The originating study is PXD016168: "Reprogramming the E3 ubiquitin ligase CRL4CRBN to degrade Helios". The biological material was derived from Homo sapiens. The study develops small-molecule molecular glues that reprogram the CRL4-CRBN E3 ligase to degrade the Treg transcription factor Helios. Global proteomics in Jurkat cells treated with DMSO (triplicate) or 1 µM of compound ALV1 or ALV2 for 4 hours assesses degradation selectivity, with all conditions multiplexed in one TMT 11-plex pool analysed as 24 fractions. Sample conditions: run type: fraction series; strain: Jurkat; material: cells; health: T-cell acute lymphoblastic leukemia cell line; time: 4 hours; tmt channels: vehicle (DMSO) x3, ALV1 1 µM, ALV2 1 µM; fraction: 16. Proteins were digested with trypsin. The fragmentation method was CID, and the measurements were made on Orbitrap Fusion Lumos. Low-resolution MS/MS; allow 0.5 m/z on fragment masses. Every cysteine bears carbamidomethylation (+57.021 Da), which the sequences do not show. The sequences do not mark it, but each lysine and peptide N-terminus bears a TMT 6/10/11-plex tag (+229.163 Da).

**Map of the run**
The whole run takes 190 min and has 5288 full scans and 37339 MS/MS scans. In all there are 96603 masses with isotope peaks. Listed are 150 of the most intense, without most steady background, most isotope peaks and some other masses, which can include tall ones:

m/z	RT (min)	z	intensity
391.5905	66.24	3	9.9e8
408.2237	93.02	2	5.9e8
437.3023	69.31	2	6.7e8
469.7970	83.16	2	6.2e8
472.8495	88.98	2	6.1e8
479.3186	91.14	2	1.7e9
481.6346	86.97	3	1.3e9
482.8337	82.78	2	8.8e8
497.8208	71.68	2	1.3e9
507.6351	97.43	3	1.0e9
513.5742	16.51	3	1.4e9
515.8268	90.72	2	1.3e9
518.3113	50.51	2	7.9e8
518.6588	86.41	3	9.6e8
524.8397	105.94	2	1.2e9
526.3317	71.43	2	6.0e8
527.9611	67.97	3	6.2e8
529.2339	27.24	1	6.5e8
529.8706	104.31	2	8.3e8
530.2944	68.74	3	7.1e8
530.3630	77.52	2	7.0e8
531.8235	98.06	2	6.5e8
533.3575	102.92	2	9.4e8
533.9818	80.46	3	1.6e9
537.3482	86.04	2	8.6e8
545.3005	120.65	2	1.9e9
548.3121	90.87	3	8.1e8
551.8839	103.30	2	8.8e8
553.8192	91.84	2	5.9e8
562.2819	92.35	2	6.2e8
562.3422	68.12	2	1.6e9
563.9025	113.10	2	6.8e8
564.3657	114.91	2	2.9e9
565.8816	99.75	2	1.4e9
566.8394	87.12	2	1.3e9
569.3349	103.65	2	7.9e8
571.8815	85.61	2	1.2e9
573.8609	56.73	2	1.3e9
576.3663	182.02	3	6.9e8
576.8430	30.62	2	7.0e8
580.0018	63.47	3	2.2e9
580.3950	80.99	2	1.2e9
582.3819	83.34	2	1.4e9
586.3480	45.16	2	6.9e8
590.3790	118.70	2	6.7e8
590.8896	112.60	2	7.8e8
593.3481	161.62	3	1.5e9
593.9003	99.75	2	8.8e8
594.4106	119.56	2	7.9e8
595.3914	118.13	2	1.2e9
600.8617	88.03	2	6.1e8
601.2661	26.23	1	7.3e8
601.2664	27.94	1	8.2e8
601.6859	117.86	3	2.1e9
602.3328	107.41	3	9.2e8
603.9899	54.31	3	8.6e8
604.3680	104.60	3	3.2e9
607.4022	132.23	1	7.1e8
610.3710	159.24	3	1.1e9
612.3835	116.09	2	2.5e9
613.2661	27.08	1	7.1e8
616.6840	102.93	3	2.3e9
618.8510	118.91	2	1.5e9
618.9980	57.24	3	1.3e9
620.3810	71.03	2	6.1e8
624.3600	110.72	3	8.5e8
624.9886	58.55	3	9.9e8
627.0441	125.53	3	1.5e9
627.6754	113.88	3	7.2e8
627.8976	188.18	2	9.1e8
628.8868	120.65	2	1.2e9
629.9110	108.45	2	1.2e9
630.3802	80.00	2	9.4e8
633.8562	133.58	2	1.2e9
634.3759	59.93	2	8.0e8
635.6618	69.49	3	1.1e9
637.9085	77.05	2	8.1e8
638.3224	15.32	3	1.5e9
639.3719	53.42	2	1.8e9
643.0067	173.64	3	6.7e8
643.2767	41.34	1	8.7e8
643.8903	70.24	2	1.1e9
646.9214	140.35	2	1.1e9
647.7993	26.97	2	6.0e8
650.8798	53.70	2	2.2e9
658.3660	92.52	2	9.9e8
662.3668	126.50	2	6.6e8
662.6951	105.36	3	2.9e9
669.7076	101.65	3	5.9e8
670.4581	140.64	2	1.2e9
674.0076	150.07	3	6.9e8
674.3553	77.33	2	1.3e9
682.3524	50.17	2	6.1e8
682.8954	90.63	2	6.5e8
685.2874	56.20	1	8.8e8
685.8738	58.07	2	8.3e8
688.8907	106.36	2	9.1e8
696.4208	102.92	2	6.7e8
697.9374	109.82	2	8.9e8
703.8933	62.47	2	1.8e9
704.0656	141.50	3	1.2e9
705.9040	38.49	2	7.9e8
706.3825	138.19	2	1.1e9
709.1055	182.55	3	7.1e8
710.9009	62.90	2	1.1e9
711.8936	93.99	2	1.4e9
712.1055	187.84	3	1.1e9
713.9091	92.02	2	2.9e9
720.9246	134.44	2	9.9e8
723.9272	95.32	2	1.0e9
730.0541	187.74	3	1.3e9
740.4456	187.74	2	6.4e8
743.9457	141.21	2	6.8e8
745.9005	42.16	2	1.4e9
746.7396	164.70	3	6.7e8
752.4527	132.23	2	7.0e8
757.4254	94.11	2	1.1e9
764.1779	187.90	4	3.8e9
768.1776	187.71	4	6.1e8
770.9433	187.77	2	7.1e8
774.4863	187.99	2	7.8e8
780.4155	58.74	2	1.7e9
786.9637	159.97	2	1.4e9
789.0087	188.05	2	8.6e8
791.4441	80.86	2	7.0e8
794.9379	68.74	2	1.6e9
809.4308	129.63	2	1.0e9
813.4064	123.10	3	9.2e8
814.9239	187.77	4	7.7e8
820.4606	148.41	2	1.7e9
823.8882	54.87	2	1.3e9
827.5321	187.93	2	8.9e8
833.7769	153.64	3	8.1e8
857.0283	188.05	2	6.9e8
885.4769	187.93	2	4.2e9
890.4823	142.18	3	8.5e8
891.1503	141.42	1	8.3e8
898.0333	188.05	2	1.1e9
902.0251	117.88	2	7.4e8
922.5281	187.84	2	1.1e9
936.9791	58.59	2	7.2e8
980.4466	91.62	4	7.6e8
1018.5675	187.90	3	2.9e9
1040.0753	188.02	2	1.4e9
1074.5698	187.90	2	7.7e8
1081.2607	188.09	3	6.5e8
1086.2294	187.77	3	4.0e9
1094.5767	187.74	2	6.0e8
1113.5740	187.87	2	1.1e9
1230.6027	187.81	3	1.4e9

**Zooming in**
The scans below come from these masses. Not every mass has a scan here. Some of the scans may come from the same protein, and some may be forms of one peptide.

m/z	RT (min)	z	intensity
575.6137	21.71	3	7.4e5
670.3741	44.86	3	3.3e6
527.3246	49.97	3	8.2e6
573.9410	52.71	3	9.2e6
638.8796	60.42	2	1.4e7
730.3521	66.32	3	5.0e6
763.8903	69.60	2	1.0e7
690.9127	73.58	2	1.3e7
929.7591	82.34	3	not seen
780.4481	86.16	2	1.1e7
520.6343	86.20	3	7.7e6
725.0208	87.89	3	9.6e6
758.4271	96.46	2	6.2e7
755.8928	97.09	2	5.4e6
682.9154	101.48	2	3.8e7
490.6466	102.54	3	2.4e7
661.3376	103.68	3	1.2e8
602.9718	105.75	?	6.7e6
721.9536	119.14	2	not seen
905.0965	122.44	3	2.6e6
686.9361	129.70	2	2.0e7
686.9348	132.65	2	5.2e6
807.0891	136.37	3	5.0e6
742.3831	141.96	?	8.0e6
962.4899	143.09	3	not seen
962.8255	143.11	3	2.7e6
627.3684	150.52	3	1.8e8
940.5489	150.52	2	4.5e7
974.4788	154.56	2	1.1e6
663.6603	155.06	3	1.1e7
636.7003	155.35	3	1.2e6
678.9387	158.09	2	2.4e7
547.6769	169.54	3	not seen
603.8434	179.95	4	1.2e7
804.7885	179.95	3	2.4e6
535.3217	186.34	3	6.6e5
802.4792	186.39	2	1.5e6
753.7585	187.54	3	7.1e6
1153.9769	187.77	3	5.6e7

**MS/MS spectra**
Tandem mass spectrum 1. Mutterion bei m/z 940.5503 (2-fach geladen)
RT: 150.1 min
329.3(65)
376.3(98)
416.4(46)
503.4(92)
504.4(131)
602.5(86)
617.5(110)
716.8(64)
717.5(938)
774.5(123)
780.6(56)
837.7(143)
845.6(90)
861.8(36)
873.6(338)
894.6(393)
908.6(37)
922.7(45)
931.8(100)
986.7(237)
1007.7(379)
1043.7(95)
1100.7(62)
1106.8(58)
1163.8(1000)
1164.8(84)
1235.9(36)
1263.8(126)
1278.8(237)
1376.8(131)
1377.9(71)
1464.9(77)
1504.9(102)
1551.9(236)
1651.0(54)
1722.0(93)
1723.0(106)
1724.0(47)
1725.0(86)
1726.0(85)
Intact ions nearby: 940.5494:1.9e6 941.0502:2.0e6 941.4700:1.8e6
Proposed peptides:
1) VSSVDGVLGGYIQK (99%)
Protein: Retinoblastoma-associated protein (RB1, P06400)
Ions assigned:
* 1163.8 = y9
* 717.5 = b5
* 894.6 = y6
* 1007.7 = y7
* 873.6 = b7
* 1278.8 = y10
* 986.7 = b8
* 1551.9 = y13
* 837.7 = y5
* 504.4 = y2
* 1376.8 = b12
* 1263.8 = b11
* 774.5 = b6
* 617.5 = y3
* 1504.9 = b13
* 931.8 = p-H2O^2+
* 376.3 = y1
* 1043.7 = b9
* 503.4 = b3
* 845.6 = a7
* 602.5 = b4
* 1164.8 = y9 13C
* 1464.9 = y12
* 329.3 = b1
* 1100.7 = b10
* 1106.8 = y8
* 780.6 = y4
* 416.4 = b2
* 1235.9 = a11

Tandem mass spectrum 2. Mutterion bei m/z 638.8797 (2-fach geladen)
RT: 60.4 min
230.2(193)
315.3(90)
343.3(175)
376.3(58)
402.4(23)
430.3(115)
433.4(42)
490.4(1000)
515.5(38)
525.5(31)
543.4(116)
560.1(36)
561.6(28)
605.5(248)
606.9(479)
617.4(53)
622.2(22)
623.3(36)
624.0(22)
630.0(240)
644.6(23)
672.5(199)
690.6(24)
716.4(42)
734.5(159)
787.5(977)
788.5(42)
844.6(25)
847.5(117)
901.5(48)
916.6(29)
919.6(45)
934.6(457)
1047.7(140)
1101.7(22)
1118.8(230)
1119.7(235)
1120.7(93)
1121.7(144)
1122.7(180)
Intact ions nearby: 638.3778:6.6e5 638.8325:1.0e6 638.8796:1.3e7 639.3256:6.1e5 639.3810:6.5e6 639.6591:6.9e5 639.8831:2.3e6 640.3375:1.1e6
Proposed peptides:
1) LSLEDGGK (99%)
Protein: Pericentrin (PCNT, O95613)
Ions assigned:
* 490.4 = y3
* 787.5 = b5
* 934.6 = y7
* 605.5 = y4
* 630.0 = p-H2O^2+
* 672.5 = b4
* 343.3 = b1
* 734.5 = y5
* 847.5 = y6
* 543.4 = b3
* 430.3 = b2
* 315.3 = a1
* 376.3 = y1
* 901.5 = b7
* 716.4 = y5-H2O
* 788.5 = b5 13C
* 433.4 = y2
* 515.5 = a3
* 525.5 = b3-H2O
* 916.6 = y7-H2O
* 844.6 = b6
* 402.4 = a2
* 644.6 = a4

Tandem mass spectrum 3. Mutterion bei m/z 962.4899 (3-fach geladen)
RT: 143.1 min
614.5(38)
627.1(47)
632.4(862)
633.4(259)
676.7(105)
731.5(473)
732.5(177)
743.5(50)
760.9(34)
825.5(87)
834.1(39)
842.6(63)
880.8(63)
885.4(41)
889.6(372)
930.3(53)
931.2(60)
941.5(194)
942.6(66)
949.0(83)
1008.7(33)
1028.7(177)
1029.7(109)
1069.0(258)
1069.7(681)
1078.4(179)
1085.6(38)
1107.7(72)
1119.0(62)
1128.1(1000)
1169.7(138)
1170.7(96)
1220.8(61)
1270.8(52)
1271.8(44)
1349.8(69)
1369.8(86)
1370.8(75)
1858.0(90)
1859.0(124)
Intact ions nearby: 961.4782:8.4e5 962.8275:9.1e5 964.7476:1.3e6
Proposed peptides:
1) QNAAEVVDLTVDEDEPTVVPTTSAR (90%)
Protein: E3 ubiquitin-protein ligase Arkadia (RNF111, Q6ZNA4)
Ions assigned:
* 632.4 = y6
* 731.5 = y7
* 633.4 = y6 13C
* 1069.0 = b18-H2O^2+
* 941.5 = b7
* 1078.4 = b18^2+
* 1028.7 = y10
* 732.5 = y7 13C
* 1169.7 = b9
* 1859.0 = b15 13C
* 1029.7 = y10 13C
* 1170.7 = b9 13C
* 1858.0 = b15
* 825.5 = b6-NH3
* 1369.8 = b11
* 1370.8 = b11 13C
* 942.6 = b7 13C
* 842.6 = b6
* 1270.8 = b10
* 743.5 = b5
* 1271.8 = b10 13C

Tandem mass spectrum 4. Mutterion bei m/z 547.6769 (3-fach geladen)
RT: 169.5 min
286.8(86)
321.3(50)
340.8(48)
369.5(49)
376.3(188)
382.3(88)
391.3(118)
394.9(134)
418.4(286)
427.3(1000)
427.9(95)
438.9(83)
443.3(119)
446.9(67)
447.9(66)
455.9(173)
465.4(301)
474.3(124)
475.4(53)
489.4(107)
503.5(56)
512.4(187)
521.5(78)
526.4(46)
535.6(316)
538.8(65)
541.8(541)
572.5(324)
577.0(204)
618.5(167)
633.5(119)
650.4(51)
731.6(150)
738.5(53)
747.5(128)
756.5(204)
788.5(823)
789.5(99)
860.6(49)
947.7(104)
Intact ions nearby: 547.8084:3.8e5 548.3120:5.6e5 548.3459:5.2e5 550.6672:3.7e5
Proposed peptides:
1) LFQLGPPSPVK (99%)
Protein: Securin (PTTG1, O95997) (or a close relative)
Ions assigned:
* 427.3 = y6^2+
* 788.5 = b5
* 541.8 = p-H2O^3+
* 572.5 = y3
* 535.6 = b8^2+
* 418.4 = y6-H2O^2+
* 756.5 = y5
* 376.3 = y1
* 512.4 = y8^2+
* 455.9 = y7^2+
* 618.5 = b3
* 731.6 = b4
* 394.9 = b5^2+
* 443.3 = b6^2+
* 633.5 = b10^2+
* 789.5 = b5 13C
* 286.8 = y3^2+
* 446.9 = y7-H2O^2+
* 503.5 = y8-H2O^2+
* 738.5 = y5-H2O
* 526.4 = b8-H2O^2+

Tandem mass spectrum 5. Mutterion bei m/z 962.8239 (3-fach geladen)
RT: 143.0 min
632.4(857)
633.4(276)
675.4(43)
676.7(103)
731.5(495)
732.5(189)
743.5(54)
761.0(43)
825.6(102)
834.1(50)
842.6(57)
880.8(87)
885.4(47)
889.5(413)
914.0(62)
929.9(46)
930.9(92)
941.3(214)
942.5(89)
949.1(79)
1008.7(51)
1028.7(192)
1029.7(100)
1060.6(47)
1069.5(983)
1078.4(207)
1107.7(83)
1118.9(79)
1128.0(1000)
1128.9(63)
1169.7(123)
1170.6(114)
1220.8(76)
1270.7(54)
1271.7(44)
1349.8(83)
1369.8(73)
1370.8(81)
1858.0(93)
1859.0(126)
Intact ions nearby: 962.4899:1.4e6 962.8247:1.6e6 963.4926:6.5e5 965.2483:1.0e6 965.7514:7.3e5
Proposed peptides:
1) QNAAEVVDLTVDEDEPTVVPTTSAR via the M+1 peak (80%)
2) anything else (20%)
Protein: E3 ubiquitin-protein ligase Arkadia (RNF111, Q6ZNA4), if the peptide is right
Ions assigned:
* 1128.0 = b19^2+
* 1069.5 = b18-H2O^2+
* 632.4 = y6
* 731.5 = y7
* 633.4 = y6 13C
* 1078.4 = b18^2+
* 1028.7 = y10 or b17^2+
* 732.5 = y7 13C
* 1859.0 = b15 13C
* 1169.7 = b9
* 1170.6 = b9 13C
* 825.6 = b6-NH3
* 1858.0 = b15
* 1369.8 = b11
* 842.6 = b6
* 1270.7 = b10
* 743.5 = b5
* 1271.7 = b10 13C

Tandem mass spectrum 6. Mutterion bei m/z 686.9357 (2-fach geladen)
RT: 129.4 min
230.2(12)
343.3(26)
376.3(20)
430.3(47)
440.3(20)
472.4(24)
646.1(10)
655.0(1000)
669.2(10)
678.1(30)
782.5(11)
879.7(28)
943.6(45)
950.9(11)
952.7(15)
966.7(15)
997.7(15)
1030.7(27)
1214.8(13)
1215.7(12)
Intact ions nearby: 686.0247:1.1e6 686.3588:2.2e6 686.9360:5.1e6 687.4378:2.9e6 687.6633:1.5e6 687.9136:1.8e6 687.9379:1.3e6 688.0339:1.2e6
Proposed peptides:
1) LSPPM[+15.9949]LLK (90%)
Protein: Retinoblastoma-associated protein (RB1, P06400)
Ions assigned:
* 430.3 = b2
* 943.6 = y6
* 678.1 = p-H2O^2+
* 1030.7 = y7
* 343.3 = b1
* 376.3 = y1
* 997.7 = b7

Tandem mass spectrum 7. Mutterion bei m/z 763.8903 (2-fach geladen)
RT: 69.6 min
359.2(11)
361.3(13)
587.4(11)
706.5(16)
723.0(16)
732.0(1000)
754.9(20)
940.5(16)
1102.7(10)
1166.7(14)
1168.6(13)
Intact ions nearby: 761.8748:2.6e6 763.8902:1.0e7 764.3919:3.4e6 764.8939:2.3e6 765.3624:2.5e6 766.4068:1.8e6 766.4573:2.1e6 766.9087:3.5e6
Proposed peptides:
1) ESFLM[+15.9949]SPESVR (90%)
Protein: Pericentrin (PCNT, O95613)
Ions assigned:
* 706.5 = b4
* 940.5 = b6
* 1166.7 = b8
* 361.3 = y3
* 359.2 = b1

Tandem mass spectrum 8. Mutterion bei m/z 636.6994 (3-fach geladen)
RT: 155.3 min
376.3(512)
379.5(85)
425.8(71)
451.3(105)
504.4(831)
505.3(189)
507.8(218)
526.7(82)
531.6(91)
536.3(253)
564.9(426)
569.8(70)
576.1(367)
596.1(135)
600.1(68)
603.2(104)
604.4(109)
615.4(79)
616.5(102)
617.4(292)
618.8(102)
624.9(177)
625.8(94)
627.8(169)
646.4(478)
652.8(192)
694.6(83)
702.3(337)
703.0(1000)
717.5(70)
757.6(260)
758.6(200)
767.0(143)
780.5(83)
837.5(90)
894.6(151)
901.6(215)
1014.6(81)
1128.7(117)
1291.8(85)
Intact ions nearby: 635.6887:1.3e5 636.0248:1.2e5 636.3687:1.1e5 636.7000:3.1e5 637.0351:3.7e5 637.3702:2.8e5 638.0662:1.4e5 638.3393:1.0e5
Proposed peptides: unknown

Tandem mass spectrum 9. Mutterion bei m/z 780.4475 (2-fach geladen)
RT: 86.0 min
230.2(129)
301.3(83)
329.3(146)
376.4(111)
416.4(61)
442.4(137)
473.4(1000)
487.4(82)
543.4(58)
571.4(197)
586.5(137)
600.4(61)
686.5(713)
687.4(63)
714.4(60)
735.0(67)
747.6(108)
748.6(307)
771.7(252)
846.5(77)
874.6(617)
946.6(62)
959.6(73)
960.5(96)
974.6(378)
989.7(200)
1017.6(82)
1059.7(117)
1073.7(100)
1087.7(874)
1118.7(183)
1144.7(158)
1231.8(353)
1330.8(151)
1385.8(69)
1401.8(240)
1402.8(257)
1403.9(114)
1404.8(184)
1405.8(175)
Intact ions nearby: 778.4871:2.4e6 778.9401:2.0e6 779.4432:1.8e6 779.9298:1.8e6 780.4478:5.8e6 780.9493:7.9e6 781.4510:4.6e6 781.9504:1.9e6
Proposed peptides:
1) VLEDCQLPK (99%)
Protein: Pericentrin (PCNT, O95613)
Ions assigned:
* 473.4 = y2
* 1087.7 = b7
* 686.5 = b4
* 874.6 = y5
* 974.6 = b6
* 1231.8 = y8
* 771.7 = p-H2O^2+
* 989.7 = y6
* 571.4 = b3
* 1118.7 = y7
* 329.3 = b1
* 442.4 = b2
* 586.5 = y3
* 1059.7 = a7
* 376.4 = y1
* 301.3 = a1
* 846.5 = b5
* 687.4 = b4 13C
* 946.6 = a6
* 714.4 = y4
* 543.4 = a3

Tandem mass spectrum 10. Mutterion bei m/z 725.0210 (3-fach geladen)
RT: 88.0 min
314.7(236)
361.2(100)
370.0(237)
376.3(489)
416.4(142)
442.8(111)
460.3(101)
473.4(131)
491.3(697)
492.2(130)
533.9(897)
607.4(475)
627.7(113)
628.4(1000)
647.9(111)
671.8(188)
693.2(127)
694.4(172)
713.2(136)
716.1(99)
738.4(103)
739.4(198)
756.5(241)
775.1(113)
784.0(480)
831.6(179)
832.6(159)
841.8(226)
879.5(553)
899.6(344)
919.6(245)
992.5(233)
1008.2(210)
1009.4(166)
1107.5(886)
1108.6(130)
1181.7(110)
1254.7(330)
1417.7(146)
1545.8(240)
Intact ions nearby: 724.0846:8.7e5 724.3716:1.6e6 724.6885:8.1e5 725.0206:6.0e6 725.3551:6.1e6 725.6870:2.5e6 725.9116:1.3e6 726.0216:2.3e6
Proposed peptides:
1) MMDSGQIDFYQHDK (99%)
Protein: Glucocorticoid modulatory element-binding protein 1 (GMEB1, Q9Y692)
Ions assigned:
* 628.4 = y3
* 533.9 = y6^2+
* 1107.5 = b8
* 491.3 = y2
* 879.5 = b6
* 376.3 = y1
* 784.0 = y11^2+
* 607.4 = b3
* 899.6 = b13^2+
* 1254.7 = b9
* 919.6 = y5
* 756.5 = y4
* 1545.8 = b11
* 314.7 = y3^2+
* 992.5 = b7
* 841.8 = b12^2+ or y12^2+
* 739.4 = y4-NH3
* 694.4 = b4
* 1417.7 = b10
* 473.4 = y2-H2O
* 1108.6 = b8 13C
* 627.7 = b9^2+
* 775.1 = y11-H2O^2+
* 647.9 = y8^2+
* 1181.7 = y7
* 738.4 = y4-H2O
* 460.3 = y5^2+
* 361.2 = b1

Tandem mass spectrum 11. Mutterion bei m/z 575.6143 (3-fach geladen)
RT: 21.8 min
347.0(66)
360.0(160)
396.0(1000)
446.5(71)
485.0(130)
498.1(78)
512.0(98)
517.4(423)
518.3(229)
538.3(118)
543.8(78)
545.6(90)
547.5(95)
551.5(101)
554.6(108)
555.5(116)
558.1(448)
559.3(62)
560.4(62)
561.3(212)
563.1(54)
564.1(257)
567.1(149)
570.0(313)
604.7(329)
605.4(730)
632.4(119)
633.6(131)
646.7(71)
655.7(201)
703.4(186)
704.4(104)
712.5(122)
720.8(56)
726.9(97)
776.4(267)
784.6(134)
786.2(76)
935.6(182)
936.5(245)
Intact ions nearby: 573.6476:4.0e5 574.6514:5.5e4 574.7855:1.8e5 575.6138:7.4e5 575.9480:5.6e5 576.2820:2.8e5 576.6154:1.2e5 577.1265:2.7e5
Proposed peptides:
1) RECDTMADTLQR (99%)
Protein: RecQ-like DNA helicase BLM (BLM, P54132)
Ions assigned:
* 396.0 = b4^2+
* 517.4 = y4
* 604.7 = b8^2+
* 570.0 = p-H2O^3+
* 776.4 = b11^2+
* 655.7 = b9^2+
* 703.4 = y6
* 935.6 = y8
* 632.4 = y5
* 538.3 = b7-H2O^2+
* 704.4 = y6 13C
* 512.0 = b6^2+
* 547.5 = b7^2+
* 446.5 = b5^2+

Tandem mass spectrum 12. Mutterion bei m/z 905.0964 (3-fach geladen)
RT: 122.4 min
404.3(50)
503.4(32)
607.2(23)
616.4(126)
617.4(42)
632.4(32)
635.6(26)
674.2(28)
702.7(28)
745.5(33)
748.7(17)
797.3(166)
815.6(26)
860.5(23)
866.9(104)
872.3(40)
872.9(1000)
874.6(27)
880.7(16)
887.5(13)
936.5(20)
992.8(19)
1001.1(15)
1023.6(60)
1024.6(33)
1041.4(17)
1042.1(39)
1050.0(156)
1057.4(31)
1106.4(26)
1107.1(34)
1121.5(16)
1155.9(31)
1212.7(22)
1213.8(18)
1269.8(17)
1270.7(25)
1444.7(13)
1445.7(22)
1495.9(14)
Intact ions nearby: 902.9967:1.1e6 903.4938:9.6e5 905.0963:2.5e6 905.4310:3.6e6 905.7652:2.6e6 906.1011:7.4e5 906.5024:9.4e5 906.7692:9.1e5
Proposed peptides:
1) CPEPPSGS[+79.9663]PPEGPEIQLEVTQR (70%)
2) CPEPPS[+79.9663]GSPPEGPEIQLEVTQR (25%)
Protein: Pericentrin (PCNT, O95613)
Ions assigned, assuming the first:
* 872.9 = p-H3PO4^3+
* 797.3 = y14^2+
* 616.4 = b3
* 1023.6 = b8-H3PO4
* 404.3 = y3
* 617.4 = b3 13C
* 745.5 = y6
* 1024.6 = b8-H3PO4 13C
* 503.4 = y4
* 632.4 = y5
* 1057.4 = b18-H3PO4^2+
* 674.2 = b11-H3PO4^2+
* 635.6 = y11^2+
* 815.6 = b14-H3PO4^2+
* 1212.7 = y10
* 1213.8 = y10 13C
* 1269.8 = y11
* 1121.5 = b8
* 1444.7 = b11

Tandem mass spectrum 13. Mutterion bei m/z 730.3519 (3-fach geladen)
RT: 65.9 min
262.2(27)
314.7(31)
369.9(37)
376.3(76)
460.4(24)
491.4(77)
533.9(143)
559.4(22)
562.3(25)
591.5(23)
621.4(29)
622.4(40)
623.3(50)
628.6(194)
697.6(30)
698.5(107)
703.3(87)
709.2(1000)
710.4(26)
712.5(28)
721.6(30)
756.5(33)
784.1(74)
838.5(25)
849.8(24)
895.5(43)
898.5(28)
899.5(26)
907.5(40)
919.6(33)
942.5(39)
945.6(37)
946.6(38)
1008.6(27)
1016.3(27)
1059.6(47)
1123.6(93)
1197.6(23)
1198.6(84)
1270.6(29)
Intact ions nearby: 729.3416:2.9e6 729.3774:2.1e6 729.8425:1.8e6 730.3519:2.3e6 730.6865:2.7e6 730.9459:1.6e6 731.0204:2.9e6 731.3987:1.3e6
Compared with scan 10, the neutral mass is about 15.99 Da heavier. Shared peaks include that scan's y1, y2, y3, y4, y5, y5^2+, y6^2+ and y11^2+. Shifted by that mass: scan 10's b3 to 623.3, b6 to 895.5, b7 to 1008.6, b8 to 1123.6, b9 to 1270.6.
Proposed peptides:
1) M[+15.9949]MDSGQIDFYQHDK (50%)
2) MM[+15.9949]DSGQIDFYQHDK (50%)
Protein: Glucocorticoid modulatory element-binding protein 1 (GMEB1, Q9Y692)
Ions assigned, assuming the first:
* 628.6 = y3
* 533.9 = y6^2+
* 1123.6 = b8
* 703.3 = y9-NH3^2+ or y9-H2O^2+
* 491.4 = y2
* 376.3 = y1
* 784.1 = y11^2+
* 623.3 = b3
* 895.5 = b6
* 919.6 = y5
* 756.5 = y4
* 1270.6 = b9
* 1008.6 = b7
* 562.3 = b8^2+
* 460.4 = y5^2+
* 591.5 = y7^2+

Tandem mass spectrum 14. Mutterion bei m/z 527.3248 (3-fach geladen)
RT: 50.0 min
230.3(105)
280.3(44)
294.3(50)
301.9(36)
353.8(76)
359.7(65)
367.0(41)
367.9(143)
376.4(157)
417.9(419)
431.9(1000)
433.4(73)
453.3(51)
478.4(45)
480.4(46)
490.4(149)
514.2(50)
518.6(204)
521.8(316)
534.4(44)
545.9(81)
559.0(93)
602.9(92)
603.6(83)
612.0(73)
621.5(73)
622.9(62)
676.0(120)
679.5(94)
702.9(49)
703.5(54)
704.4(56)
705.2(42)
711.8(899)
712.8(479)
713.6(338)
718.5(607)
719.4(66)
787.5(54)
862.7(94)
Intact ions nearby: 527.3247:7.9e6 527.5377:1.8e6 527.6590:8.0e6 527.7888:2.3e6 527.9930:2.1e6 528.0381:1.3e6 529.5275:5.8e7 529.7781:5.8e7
Proposed peptides:
1) KFQPMNK (99%)
Protein: Sperm-associated antigen 7 (SPAG7, O75391)
Ions assigned:
* 431.9 = b3^2+
* 718.5 = y4
* 521.8 = p-H2O^3+
* 376.4 = y1
* 490.4 = y2
* 367.9 = b2^2+
* 862.7 = b3
* 602.9 = b6^2+
* 545.9 = b5^2+
* 621.5 = y3
* 719.4 = y4 13C
* 359.7 = y4^2+
* 294.3 = b1^2+
* 480.4 = b4^2+

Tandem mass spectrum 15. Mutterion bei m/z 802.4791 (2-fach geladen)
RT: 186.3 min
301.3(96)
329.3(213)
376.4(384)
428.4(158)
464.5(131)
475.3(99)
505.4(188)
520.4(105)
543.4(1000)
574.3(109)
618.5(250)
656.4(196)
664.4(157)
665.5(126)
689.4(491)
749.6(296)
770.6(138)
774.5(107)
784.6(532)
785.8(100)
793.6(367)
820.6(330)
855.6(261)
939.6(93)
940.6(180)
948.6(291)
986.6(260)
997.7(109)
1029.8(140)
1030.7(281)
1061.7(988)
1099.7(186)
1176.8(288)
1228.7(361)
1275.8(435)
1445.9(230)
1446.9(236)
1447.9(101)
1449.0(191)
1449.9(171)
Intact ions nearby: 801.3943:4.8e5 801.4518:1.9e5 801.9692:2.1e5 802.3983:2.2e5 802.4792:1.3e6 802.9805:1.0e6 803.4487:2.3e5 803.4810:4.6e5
Proposed peptides:
1) VVDLQAMLEK (99%)
Protein: Pericentrin (PCNT, O95613)
Ions assigned:
* 543.4 = b3
* 1061.7 = y7
* 784.6 = b5
* 1275.8 = y9
* 376.4 = y1
* 793.6 = p-H2O^2+
* 1228.7 = b9
* 820.6 = y5
* 749.6 = y4
* 948.6 = y6
* 1176.8 = y8
* 855.6 = b6
* 986.6 = b7
* 618.5 = y3
* 329.3 = b1
* 656.4 = b4
* 505.4 = y2
* 1099.7 = b8
* 428.4 = b2
* 785.8 = b5 13C
* 301.3 = a1

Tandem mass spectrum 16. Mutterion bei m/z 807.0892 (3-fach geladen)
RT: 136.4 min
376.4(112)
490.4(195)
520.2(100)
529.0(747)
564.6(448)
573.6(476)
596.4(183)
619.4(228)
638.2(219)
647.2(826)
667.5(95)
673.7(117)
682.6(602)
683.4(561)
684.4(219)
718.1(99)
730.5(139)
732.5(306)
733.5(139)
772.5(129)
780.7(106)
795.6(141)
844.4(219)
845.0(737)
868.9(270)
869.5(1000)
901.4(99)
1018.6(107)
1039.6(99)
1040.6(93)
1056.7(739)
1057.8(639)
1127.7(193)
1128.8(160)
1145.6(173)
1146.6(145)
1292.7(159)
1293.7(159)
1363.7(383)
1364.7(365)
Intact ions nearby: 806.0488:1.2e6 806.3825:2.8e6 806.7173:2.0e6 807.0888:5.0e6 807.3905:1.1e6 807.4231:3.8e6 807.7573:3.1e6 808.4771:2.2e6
Proposed peptides:
1) DATNVGDEGGFAPNILENK (99%)
Protein: Alpha-enolase (ENO1, P06733)
Ions assigned:
* 647.2 = b11^2+
* 529.0 = y7^2+
* 1056.7 = y7
* 682.6 = b12^2+
* 573.6 = b10^2+
* 564.6 = y8^2+ or b10-H2O^2+
* 1363.7 = b12
* 1364.7 = b12 13C
* 732.5 = y4
* 619.4 = y3
* 638.2 = y9^2+
* 844.4 = b15^2+
* 490.4 = y2
* 1127.7 = y8
* 1145.6 = b10
* 1128.8 = y8 13C
* 1293.7 = b11 13C
* 1292.7 = b11
* 1146.6 = b10 13C
* 733.5 = y4 13C
* 730.5 = b5
* 376.4 = y1
* 1039.6 = y7-NH3
* 901.4 = b16^2+

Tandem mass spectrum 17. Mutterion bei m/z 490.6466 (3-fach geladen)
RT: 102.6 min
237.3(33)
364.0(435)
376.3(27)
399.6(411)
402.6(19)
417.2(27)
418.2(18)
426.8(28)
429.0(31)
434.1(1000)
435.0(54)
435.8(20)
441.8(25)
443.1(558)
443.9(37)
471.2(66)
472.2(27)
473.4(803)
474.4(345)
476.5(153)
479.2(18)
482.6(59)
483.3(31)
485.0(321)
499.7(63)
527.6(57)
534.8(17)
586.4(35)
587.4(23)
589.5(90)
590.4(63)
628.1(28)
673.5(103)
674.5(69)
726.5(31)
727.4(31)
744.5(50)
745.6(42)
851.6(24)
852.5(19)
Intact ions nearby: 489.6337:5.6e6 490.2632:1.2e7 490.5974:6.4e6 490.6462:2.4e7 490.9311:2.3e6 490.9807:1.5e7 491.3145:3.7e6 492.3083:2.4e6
Proposed peptides:
1) FVIHASLPK (99%)
Protein: RecQ-like DNA helicase BLM (BLM, P54132)
Ions assigned:
* 473.4 = y2
* 443.1 = b6^2+
* 364.0 = b4^2+
* 399.6 = b5^2+
* 474.4 = y2 13C
* 485.0 = p-H2O^3+
* 476.5 = b2
* 673.5 = y4
* 589.5 = b3
* 744.5 = y5
* 586.4 = y3
* 237.3 = y2^2+
* 726.5 = b4
* 376.3 = y1

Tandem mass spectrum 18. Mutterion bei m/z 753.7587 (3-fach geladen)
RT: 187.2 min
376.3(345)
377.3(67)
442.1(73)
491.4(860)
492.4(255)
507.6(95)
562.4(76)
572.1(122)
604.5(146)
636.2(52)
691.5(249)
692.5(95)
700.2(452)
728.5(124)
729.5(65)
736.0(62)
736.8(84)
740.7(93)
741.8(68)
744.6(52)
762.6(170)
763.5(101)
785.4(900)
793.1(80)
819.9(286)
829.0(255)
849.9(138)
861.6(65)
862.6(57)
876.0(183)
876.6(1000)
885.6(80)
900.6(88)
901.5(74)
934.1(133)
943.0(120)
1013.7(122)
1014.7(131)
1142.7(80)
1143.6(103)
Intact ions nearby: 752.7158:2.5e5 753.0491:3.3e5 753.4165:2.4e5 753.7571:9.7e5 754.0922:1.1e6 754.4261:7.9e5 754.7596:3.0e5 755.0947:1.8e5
Proposed peptides:
1) QAEAVTALEQQVASLDK (99%)
Protein: Pericentrin (PCNT, O95613)
Ions assigned:
* 785.4 = b13^2+
* 491.4 = y2
* 700.2 = b11^2+
* 376.3 = y1
* 492.4 = y2 13C
* 691.5 = y4
* 876.0 = b15-H2O^2+
* 762.6 = y5
* 604.5 = y3
* 728.5 = b5
* 572.1 = b9^2+
* 1013.7 = b8
* 763.5 = y5 13C
* 692.5 = y4 13C
* 507.6 = b8^2+
* 740.7 = b12-H2O^2+
* 900.6 = b7
* 1142.7 = b9
* 377.3 = y1 13C
* 729.5 = b5 13C
* 861.6 = y6
* 744.6 = y5-H2O
* 636.2 = b10^2+

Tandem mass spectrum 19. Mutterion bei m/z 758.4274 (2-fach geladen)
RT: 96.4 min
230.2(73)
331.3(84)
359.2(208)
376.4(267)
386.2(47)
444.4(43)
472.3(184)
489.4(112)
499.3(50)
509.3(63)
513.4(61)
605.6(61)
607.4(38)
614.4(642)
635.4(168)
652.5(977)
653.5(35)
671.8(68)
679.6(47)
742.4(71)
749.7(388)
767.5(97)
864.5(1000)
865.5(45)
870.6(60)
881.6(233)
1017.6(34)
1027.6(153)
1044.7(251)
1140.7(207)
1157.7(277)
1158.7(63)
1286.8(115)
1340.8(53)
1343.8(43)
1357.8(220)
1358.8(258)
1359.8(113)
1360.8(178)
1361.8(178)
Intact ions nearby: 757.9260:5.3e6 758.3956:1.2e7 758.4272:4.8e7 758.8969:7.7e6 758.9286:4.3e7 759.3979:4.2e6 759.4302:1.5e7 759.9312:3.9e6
Proposed peptides:
1) ELYNDYLK (99%)
Protein: Unhealthy ribosome biogenesis protein 2 homolog (URB2, Q14146)
Ions assigned:
* 864.5 = b5
* 652.5 = y3
* 749.7 = p-H2O^2+
* 1157.7 = y7
* 376.4 = y1
* 1044.7 = y6
* 881.6 = y5
* 359.2 = b1
* 1140.7 = b7
* 472.3 = b2
* 635.4 = b3
* 1027.6 = b6
* 489.4 = y2
* 767.5 = y4
* 331.3 = a1
* 1158.7 = y7 13C
* 865.5 = b5 13C
* 444.4 = a2
* 607.4 = a3
* 653.5 = y3 13C

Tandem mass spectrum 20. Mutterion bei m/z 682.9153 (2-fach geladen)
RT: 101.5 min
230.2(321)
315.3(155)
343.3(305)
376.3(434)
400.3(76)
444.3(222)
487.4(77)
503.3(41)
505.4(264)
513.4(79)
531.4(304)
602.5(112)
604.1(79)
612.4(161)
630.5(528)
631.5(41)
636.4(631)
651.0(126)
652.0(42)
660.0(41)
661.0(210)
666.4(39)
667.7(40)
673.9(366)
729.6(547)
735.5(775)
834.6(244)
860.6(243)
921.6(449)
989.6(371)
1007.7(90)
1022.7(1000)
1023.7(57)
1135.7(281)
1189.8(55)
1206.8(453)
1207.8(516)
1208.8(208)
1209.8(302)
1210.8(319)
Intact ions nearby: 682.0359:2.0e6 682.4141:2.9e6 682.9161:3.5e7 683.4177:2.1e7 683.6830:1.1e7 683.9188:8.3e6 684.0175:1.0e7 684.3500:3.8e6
Proposed peptides:
1) LTSVVMEK (99%)
Protein: Cell division cycle protein 16 homolog (CDC16, Q13042)
Ions assigned:
* 1022.7 = y7
* 735.5 = y4
* 636.4 = y3
* 729.6 = b5
* 630.5 = b4
* 921.6 = y6
* 376.3 = y1
* 989.6 = b7
* 673.9 = p-H2O^2+
* 343.3 = b1
* 531.4 = b3
* 505.4 = y2
* 834.6 = y5
* 860.6 = b6
* 444.3 = b2
* 612.4 = b4-H2O
* 315.3 = a1
* 602.5 = a4
* 513.4 = b3-H2O
* 487.4 = y2-H2O
* 1023.7 = y7 13C
* 631.5 = b4 13C

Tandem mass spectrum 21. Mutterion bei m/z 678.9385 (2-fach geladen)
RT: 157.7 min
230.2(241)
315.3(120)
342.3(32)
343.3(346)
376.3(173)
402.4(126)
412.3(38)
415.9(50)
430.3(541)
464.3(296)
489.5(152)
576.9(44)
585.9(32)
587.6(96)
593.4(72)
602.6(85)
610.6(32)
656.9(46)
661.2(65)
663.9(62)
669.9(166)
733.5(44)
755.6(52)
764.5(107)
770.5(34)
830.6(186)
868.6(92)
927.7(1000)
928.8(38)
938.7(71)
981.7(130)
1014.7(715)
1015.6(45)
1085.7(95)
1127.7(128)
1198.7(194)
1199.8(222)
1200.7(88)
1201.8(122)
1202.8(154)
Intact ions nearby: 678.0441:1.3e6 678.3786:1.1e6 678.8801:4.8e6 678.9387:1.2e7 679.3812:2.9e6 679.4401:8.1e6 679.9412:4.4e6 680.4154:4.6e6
Against scan 6, this peptide measures about 15.99 Da lighter. Recurring here: that scan's b1, b2 and y1. Moved by the same mass: that scan's b7 to 981.7, y6 to 927.7, y7 to 1014.7.
Proposed peptides:
1) LSPPMLLK (99%)
Protein: Retinoblastoma-associated protein (RB1, P06400)
Ions assigned:
* 927.7 = y6
* 1014.7 = y7
* 430.3 = b2
* 343.3 = b1
* 464.3 = y6^2+
* 830.6 = y5
* 376.3 = y1
* 669.9 = p-H2O^2+
* 489.5 = y2
* 981.7 = b7
* 402.4 = a2
* 315.3 = a1
* 868.6 = b6
* 602.6 = y3
* 755.6 = b5
* 415.9 = y5^2+
* 1015.6 = y7 13C
* 733.5 = y4
* 412.3 = b2-H2O
* 928.8 = y6 13C

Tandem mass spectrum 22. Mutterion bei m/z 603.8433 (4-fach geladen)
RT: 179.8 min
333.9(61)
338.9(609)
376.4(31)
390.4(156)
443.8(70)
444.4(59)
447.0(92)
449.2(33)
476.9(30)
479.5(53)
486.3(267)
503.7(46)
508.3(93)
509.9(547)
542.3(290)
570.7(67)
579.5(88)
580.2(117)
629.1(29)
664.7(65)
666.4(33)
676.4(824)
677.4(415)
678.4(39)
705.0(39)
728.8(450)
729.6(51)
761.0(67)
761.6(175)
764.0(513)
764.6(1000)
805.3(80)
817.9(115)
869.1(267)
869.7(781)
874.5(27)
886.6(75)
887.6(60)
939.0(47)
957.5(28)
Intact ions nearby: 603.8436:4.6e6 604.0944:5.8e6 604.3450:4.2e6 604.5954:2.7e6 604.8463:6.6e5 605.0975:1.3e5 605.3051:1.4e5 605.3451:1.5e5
Proposed peptides:
1) HVAELLINHAQAPIPAWFR (99%)
Protein: Unhealthy ribosome biogenesis protein 2 homolog (URB2, Q14146)
Ions assigned:
* 676.4 = y5
* 338.9 = y5^2+
* 509.9 = b12^3+
* 764.0 = b12^2+
* 728.8 = b11^2+
* 677.4 = y5 13C
* 542.3 = b13^3+
* 486.3 = b11^3+
* 869.1 = b14^2+
* 390.4 = b5^2+
* 817.9 = y14^2+
* 508.3 = y3
* 447.0 = b6^2+
* 579.5 = y4
* 886.6 = y7
* 761.0 = y13^2+
* 664.7 = b10^2+
* 333.9 = b4^2+
* 479.5 = y8^2+
* 666.4 = b4
* 629.1 = b9^2+
* 957.5 = y8

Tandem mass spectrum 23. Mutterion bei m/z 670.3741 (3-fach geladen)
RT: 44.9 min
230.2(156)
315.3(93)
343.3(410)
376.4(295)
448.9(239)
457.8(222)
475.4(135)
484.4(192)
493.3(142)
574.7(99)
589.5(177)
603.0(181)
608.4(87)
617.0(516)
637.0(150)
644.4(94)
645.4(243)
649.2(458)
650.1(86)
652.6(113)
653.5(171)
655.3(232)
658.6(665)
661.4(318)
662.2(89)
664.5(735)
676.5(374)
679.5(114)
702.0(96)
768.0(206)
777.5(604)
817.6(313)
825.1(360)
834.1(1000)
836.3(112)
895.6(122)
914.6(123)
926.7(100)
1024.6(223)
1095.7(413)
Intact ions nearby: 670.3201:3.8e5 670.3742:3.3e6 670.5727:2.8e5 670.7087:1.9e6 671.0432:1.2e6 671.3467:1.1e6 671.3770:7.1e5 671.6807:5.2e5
Proposed peptides:
1) LPPAASEEAHTSNVK (99%)
Protein: Pericentrin (PCNT, O95613)
Ions assigned:
* 834.1 = y14^2+
* 664.5 = p-H2O^3+
* 658.6 = b11-H2O^2+
* 777.5 = y5
* 617.0 = b10^2+
* 1095.7 = b9
* 343.3 = b1
* 676.5 = y4
* 661.4 = b5-H2O
* 817.6 = b14^2+
* 376.4 = y1
* 1024.6 = b8
* 457.8 = y6^2+
* 768.0 = b13^2+
* 484.4 = y7-H2O^2+
* 589.5 = y3
* 493.3 = y7^2+
* 475.4 = y2
* 914.6 = y6
* 895.6 = b7
* 679.5 = b5
* 315.3 = a1
* 662.2 = b5-H2O 13C
* 608.4 = b4

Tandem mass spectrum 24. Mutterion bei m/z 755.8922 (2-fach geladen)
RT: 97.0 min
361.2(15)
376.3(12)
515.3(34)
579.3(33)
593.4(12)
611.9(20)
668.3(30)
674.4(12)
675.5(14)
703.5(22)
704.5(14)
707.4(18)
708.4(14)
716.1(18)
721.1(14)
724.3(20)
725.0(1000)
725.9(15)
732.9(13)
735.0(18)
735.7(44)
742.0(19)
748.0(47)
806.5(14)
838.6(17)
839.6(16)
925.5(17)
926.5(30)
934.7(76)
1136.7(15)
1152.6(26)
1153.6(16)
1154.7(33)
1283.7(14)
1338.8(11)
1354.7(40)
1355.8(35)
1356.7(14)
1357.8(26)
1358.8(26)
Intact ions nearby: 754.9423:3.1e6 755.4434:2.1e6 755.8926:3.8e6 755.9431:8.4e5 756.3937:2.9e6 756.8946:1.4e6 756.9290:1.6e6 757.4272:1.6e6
Proposed peptides:
1) ESFLMSPESVR (70%)
2) anything else (30%)
Protein: Pericentrin (PCNT, O95613), if the peptide is right
Ions assigned:
* 1152.6 = y10
* 1153.6 = y10 13C

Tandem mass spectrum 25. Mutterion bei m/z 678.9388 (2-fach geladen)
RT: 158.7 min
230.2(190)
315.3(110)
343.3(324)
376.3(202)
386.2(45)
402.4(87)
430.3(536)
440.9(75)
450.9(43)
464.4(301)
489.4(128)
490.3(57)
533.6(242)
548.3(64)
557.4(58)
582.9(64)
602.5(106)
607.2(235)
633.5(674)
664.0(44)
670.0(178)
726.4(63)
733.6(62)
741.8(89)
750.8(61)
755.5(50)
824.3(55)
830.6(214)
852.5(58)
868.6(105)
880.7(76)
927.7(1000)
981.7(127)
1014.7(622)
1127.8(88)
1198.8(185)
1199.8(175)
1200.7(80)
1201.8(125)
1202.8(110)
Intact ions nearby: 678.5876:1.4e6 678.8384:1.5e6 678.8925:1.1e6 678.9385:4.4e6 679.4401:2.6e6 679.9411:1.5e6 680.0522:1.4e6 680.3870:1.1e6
Same precursor as scan 21. Recurring here: scan 21's y1, y2, y3, y4, y5, y6, y6^2+ and y7.
Proposed peptides:
1) LSPPMLLK (99%)
Protein: Retinoblastoma-associated protein (RB1, P06400)
Ions assigned:
* 927.7 = y6
* 1014.7 = y7
* 430.3 = b2
* 343.3 = b1
* 464.4 = y6^2+
* 830.6 = y5
* 376.3 = y1
* 670.0 = p-H2O^2+
* 489.4 = y2
* 981.7 = b7
* 315.3 = a1
* 602.5 = y3
* 868.6 = b6
* 402.4 = a2
* 733.6 = y4
* 490.3 = y2 13C
* 755.5 = b5

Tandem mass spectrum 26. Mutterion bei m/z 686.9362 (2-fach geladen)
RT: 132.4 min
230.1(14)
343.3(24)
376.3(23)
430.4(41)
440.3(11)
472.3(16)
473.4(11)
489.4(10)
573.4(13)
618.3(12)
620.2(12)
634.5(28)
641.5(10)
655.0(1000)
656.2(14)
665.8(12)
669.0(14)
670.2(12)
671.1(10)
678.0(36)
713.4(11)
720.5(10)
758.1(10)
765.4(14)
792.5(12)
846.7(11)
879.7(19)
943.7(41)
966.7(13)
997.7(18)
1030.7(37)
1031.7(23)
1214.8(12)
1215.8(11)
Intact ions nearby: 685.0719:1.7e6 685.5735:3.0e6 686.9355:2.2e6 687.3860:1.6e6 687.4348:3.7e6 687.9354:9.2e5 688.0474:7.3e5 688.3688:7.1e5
Same precursor as scan 6, but 3 min later. Shared peaks include that scan's b1, b2, b7, y1, y6 and y7.
Proposed peptides:
1) LSPPM[+15.9949]LLK (90%)
Protein: Retinoblastoma-associated protein (RB1, P06400)
Ions assigned:
* 943.7 = y6
* 430.4 = b2
* 1030.7 = y7
* 678.0 = p-H2O^2+
* 343.3 = b1
* 376.3 = y1
* 1031.7 = y7 13C
* 997.7 = b7
* 489.4 = y2

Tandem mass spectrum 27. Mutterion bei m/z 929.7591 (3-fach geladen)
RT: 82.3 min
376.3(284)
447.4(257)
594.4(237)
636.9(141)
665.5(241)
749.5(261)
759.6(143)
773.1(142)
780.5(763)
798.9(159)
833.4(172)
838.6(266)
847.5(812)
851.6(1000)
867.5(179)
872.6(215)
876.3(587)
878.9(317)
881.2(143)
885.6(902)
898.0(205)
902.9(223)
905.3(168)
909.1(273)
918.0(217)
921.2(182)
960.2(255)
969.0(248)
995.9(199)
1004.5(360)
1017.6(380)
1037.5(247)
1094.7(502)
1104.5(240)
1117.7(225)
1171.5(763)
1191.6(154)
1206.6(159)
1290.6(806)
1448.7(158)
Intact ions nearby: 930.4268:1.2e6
Proposed peptides:
1) ENENDGESSVGTNMGWADAM[+15.9949]AK (99%)
Protein: RRP15-like protein (RRP15, Q9Y3B9)
Ions assigned:
* 851.6 = y6
* 847.5 = b14^2+
* 1290.6 = b10
* 780.5 = y5
* 876.3 = b15^2+
* 1094.7 = y8
* 1017.6 = b7
* 1004.5 = b17^2+
* 376.3 = y1
* 838.6 = b14-H2O^2+
* 749.5 = y12^2+
* 447.4 = y2
* 960.2 = b16-H2O^2+
* 969.0 = b16^2+
* 1037.5 = y7
* 665.5 = y4 or b11-H2O^2+
* 1104.5 = b8
* 594.4 = y3
* 833.4 = y14-H2O^2+ or y6-H2O
* 798.9 = y13^2+
* 1448.7 = b12
* 1191.6 = b9
* 773.1 = b13-H2O^2+

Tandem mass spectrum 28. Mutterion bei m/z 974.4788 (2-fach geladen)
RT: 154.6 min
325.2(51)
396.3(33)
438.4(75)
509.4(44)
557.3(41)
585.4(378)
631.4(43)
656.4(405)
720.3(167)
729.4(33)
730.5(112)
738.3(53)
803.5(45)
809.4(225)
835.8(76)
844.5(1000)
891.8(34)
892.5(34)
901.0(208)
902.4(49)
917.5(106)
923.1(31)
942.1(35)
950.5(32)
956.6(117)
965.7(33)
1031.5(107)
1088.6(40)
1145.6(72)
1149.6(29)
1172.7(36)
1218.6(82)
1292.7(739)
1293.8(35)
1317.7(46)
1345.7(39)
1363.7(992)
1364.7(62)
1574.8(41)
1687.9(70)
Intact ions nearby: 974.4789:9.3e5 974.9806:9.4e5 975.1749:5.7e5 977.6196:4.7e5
Against scan 16, the neutral mass is about 471.30 Da lighter. Shared peaks include scan 16's b5, b10, b11 and b12. Moved by the same mass: that scan's y7 to 585.4 (y5 here), y8 to 656.4 (y6 here).
Proposed peptides:
1) DATNVGDEGGFAPNILE (99%)
Protein: Alpha-enolase (ENO1, P06733) (or a close relative)
Ions assigned:
* 1363.7 = b12
* 1292.7 = b11
* 656.4 = y6
* 585.4 = y5
* 730.5 = b5
* 1031.5 = b8
* 917.5 = y9
* 1218.6 = y12
* 1145.6 = b10
* 1687.9 = b15
* 1364.7 = b12 13C
* 1317.7 = y13
* 803.5 = y7
* 631.4 = b4
* 1574.8 = b14
* 1088.6 = b9
* 1345.7 = b12-H2O
* 1293.8 = b11 13C
* 965.7 = p-H2O^2+

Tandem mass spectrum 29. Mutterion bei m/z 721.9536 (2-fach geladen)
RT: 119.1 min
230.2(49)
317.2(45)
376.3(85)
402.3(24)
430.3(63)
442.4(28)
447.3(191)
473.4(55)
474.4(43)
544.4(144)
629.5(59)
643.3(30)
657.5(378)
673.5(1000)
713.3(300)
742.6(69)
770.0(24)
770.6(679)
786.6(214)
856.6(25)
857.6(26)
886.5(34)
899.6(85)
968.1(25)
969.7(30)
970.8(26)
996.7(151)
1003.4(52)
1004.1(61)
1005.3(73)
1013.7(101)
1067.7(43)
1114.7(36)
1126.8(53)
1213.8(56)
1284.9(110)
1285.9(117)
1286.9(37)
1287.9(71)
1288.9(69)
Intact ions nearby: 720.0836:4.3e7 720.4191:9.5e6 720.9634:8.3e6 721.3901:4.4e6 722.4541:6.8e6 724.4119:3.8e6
Proposed peptides:
1) SLNLLPEAK (99%)
Protein: Amyloid-beta A4 precursor protein-binding family A member 2 (APBA2, Q99767)
Ions assigned:
* 673.5 = y4
* 770.6 = b5
* 657.5 = b4
* 713.3 = p-H2O^2+
* 786.6 = y5
* 447.3 = y2
* 996.7 = b7
* 544.4 = b3
* 1013.7 = y7
* 899.6 = y6
* 376.3 = y1
* 742.6 = a5
* 629.5 = a4
* 1126.8 = y8
* 317.2 = b1
* 1067.7 = b8
* 402.3 = a2

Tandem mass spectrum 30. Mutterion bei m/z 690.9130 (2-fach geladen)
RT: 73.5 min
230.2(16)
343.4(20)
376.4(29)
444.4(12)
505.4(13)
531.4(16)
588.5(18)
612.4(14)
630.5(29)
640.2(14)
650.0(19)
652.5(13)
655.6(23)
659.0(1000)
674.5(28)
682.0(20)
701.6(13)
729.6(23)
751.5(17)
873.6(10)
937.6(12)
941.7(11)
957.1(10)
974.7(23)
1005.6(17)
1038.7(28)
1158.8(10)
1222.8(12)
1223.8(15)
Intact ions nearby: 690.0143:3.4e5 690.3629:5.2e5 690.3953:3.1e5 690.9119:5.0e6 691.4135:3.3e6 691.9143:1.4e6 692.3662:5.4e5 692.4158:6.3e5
Relative to scan 20, the neutral mass is about 16.00 Da heavier. The peaks in common include scan 20's b1, b2, b3, b4, b5, y1 and y2. Moved by the same mass: that scan's b7 to 1005.6, y3 to 652.5, y7 to 1038.7.
Proposed peptides:
1) LTSVVM[+15.9949]EK (90%)
Protein: Cell division cycle protein 16 homolog (CDC16, Q13042)
Ions assigned:
* 376.4 = y1
* 630.5 = b4
* 1038.7 = y7
* 729.6 = b5
* 343.4 = b1
* 682.0 = p-H2O^2+
* 1005.6 = b7
* 531.4 = b3
* 505.4 = y2
* 652.5 = y3
* 444.4 = b2

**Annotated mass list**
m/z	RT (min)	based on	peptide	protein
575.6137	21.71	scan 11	RECDTMADTLQR	BLM
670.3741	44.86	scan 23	LPPAASEEAHTSNVK	PCNT
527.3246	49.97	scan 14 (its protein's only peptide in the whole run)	KFQPMNK	SPAG7 (rests on one peptide)
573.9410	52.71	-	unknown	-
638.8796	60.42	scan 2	LSLEDGGK	PCNT
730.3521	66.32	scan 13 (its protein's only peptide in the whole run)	M[+15.9949]MDSGQIDFYQHDK (site uncertain)	GMEB1 (rests on one peptide)
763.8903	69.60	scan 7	ESFLM[+15.9949]SPESVR	PCNT
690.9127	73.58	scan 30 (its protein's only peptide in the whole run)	LTSVVM[+15.9949]EK	CDC16 (rests on one peptide)
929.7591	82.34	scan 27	ENENDGESSVGTNMGWADAM[+15.9949]AK	RRP15
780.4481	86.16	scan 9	VLEDCQLPK	PCNT
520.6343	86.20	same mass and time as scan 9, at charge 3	VLEDCQLPK	PCNT
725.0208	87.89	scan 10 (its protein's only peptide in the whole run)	MMDSGQIDFYQHDK	GMEB1 (rests on one peptide)
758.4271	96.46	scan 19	ELYNDYLK	URB2
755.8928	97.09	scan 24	ESFLMSPESVR (uncertain)	PCNT, if the peptide is right
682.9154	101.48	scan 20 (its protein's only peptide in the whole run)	LTSVVMEK	CDC16 (rests on one peptide)
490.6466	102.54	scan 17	FVIHASLPK	BLM
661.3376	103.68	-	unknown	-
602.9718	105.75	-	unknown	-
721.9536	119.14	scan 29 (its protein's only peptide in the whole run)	SLNLLPEAK	APBA2 (rests on one peptide)
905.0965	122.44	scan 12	CPEPPSGS[+79.9663]PPEGPEIQLEVTQR (site uncertain)	PCNT
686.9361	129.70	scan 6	LSPPM[+15.9949]LLK	RB1
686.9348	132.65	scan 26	LSPPM[+15.9949]LLK	RB1
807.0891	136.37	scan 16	DATNVGDEGGFAPNILENK	ENO1
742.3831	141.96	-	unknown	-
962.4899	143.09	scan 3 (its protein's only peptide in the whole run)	QNAAEVVDLTVDEDEPTVVPTTSAR	RNF111 (rests on one peptide)
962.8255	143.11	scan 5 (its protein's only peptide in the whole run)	QNAAEVVDLTVDEDEPTVVPTTSAR via the M+1 peak (uncertain)	RNF111, if the peptide is right (rests on one peptide)
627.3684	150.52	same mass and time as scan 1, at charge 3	VSSVDGVLGGYIQK	RB1
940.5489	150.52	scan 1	VSSVDGVLGGYIQK	RB1
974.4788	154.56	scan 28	DATNVGDEGGFAPNILE	ENO1 (or a close relative)
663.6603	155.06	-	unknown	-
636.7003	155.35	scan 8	unknown	-
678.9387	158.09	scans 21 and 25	LSPPMLLK	RB1
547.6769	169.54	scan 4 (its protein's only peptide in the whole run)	LFQLGPPSPVK	PTTG1 (or a close relative) (rests on one peptide)
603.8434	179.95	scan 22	HVAELLINHAQAPIPAWFR	URB2
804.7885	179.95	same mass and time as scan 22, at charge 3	HVAELLINHAQAPIPAWFR	URB2
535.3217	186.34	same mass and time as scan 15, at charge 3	VVDLQAMLEK	PCNT
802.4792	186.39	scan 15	VVDLQAMLEK	PCNT
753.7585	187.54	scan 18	QAEAVTALEQQVASLDK	PCNT
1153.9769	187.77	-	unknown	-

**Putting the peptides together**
- Scans 1, 6, 21, 25 and 26: 2 peptides of Retinoblastoma-associated protein (RB1, P06400). These scans cover residues 81-94 and 229-236 of its 928 residues.
- Scans 2, 7, 9, 12, 15, 18 and 23: 7 peptides of Pericentrin (PCNT, O95613). These scans cover residues 1240-1250, 1456-1472, 1625-1646, 2043-2050, 2055-2063, 2801-2810 and 3117-3131 of its 3336 residues. Scan 24 may belong here too.
- Scans 11 and 17: 2 peptides of RecQ-like DNA helicase BLM (BLM, P54132). These scans cover residues 899-910 and 960-968 of its 1417 residues.
- Scans 16 and 28: 2 peptides of Alpha-enolase (ENO1, P06733). These scans cover residues 203-221 of its 434 residues. 1 of the peptides could also come from a close relative.
- Scans 19 and 22: 2 peptides of Unhealthy ribosome biogenesis protein 2 homolog (URB2, Q14146). These scans cover residues 392-410 and 1503-1510 of its 1524 residues.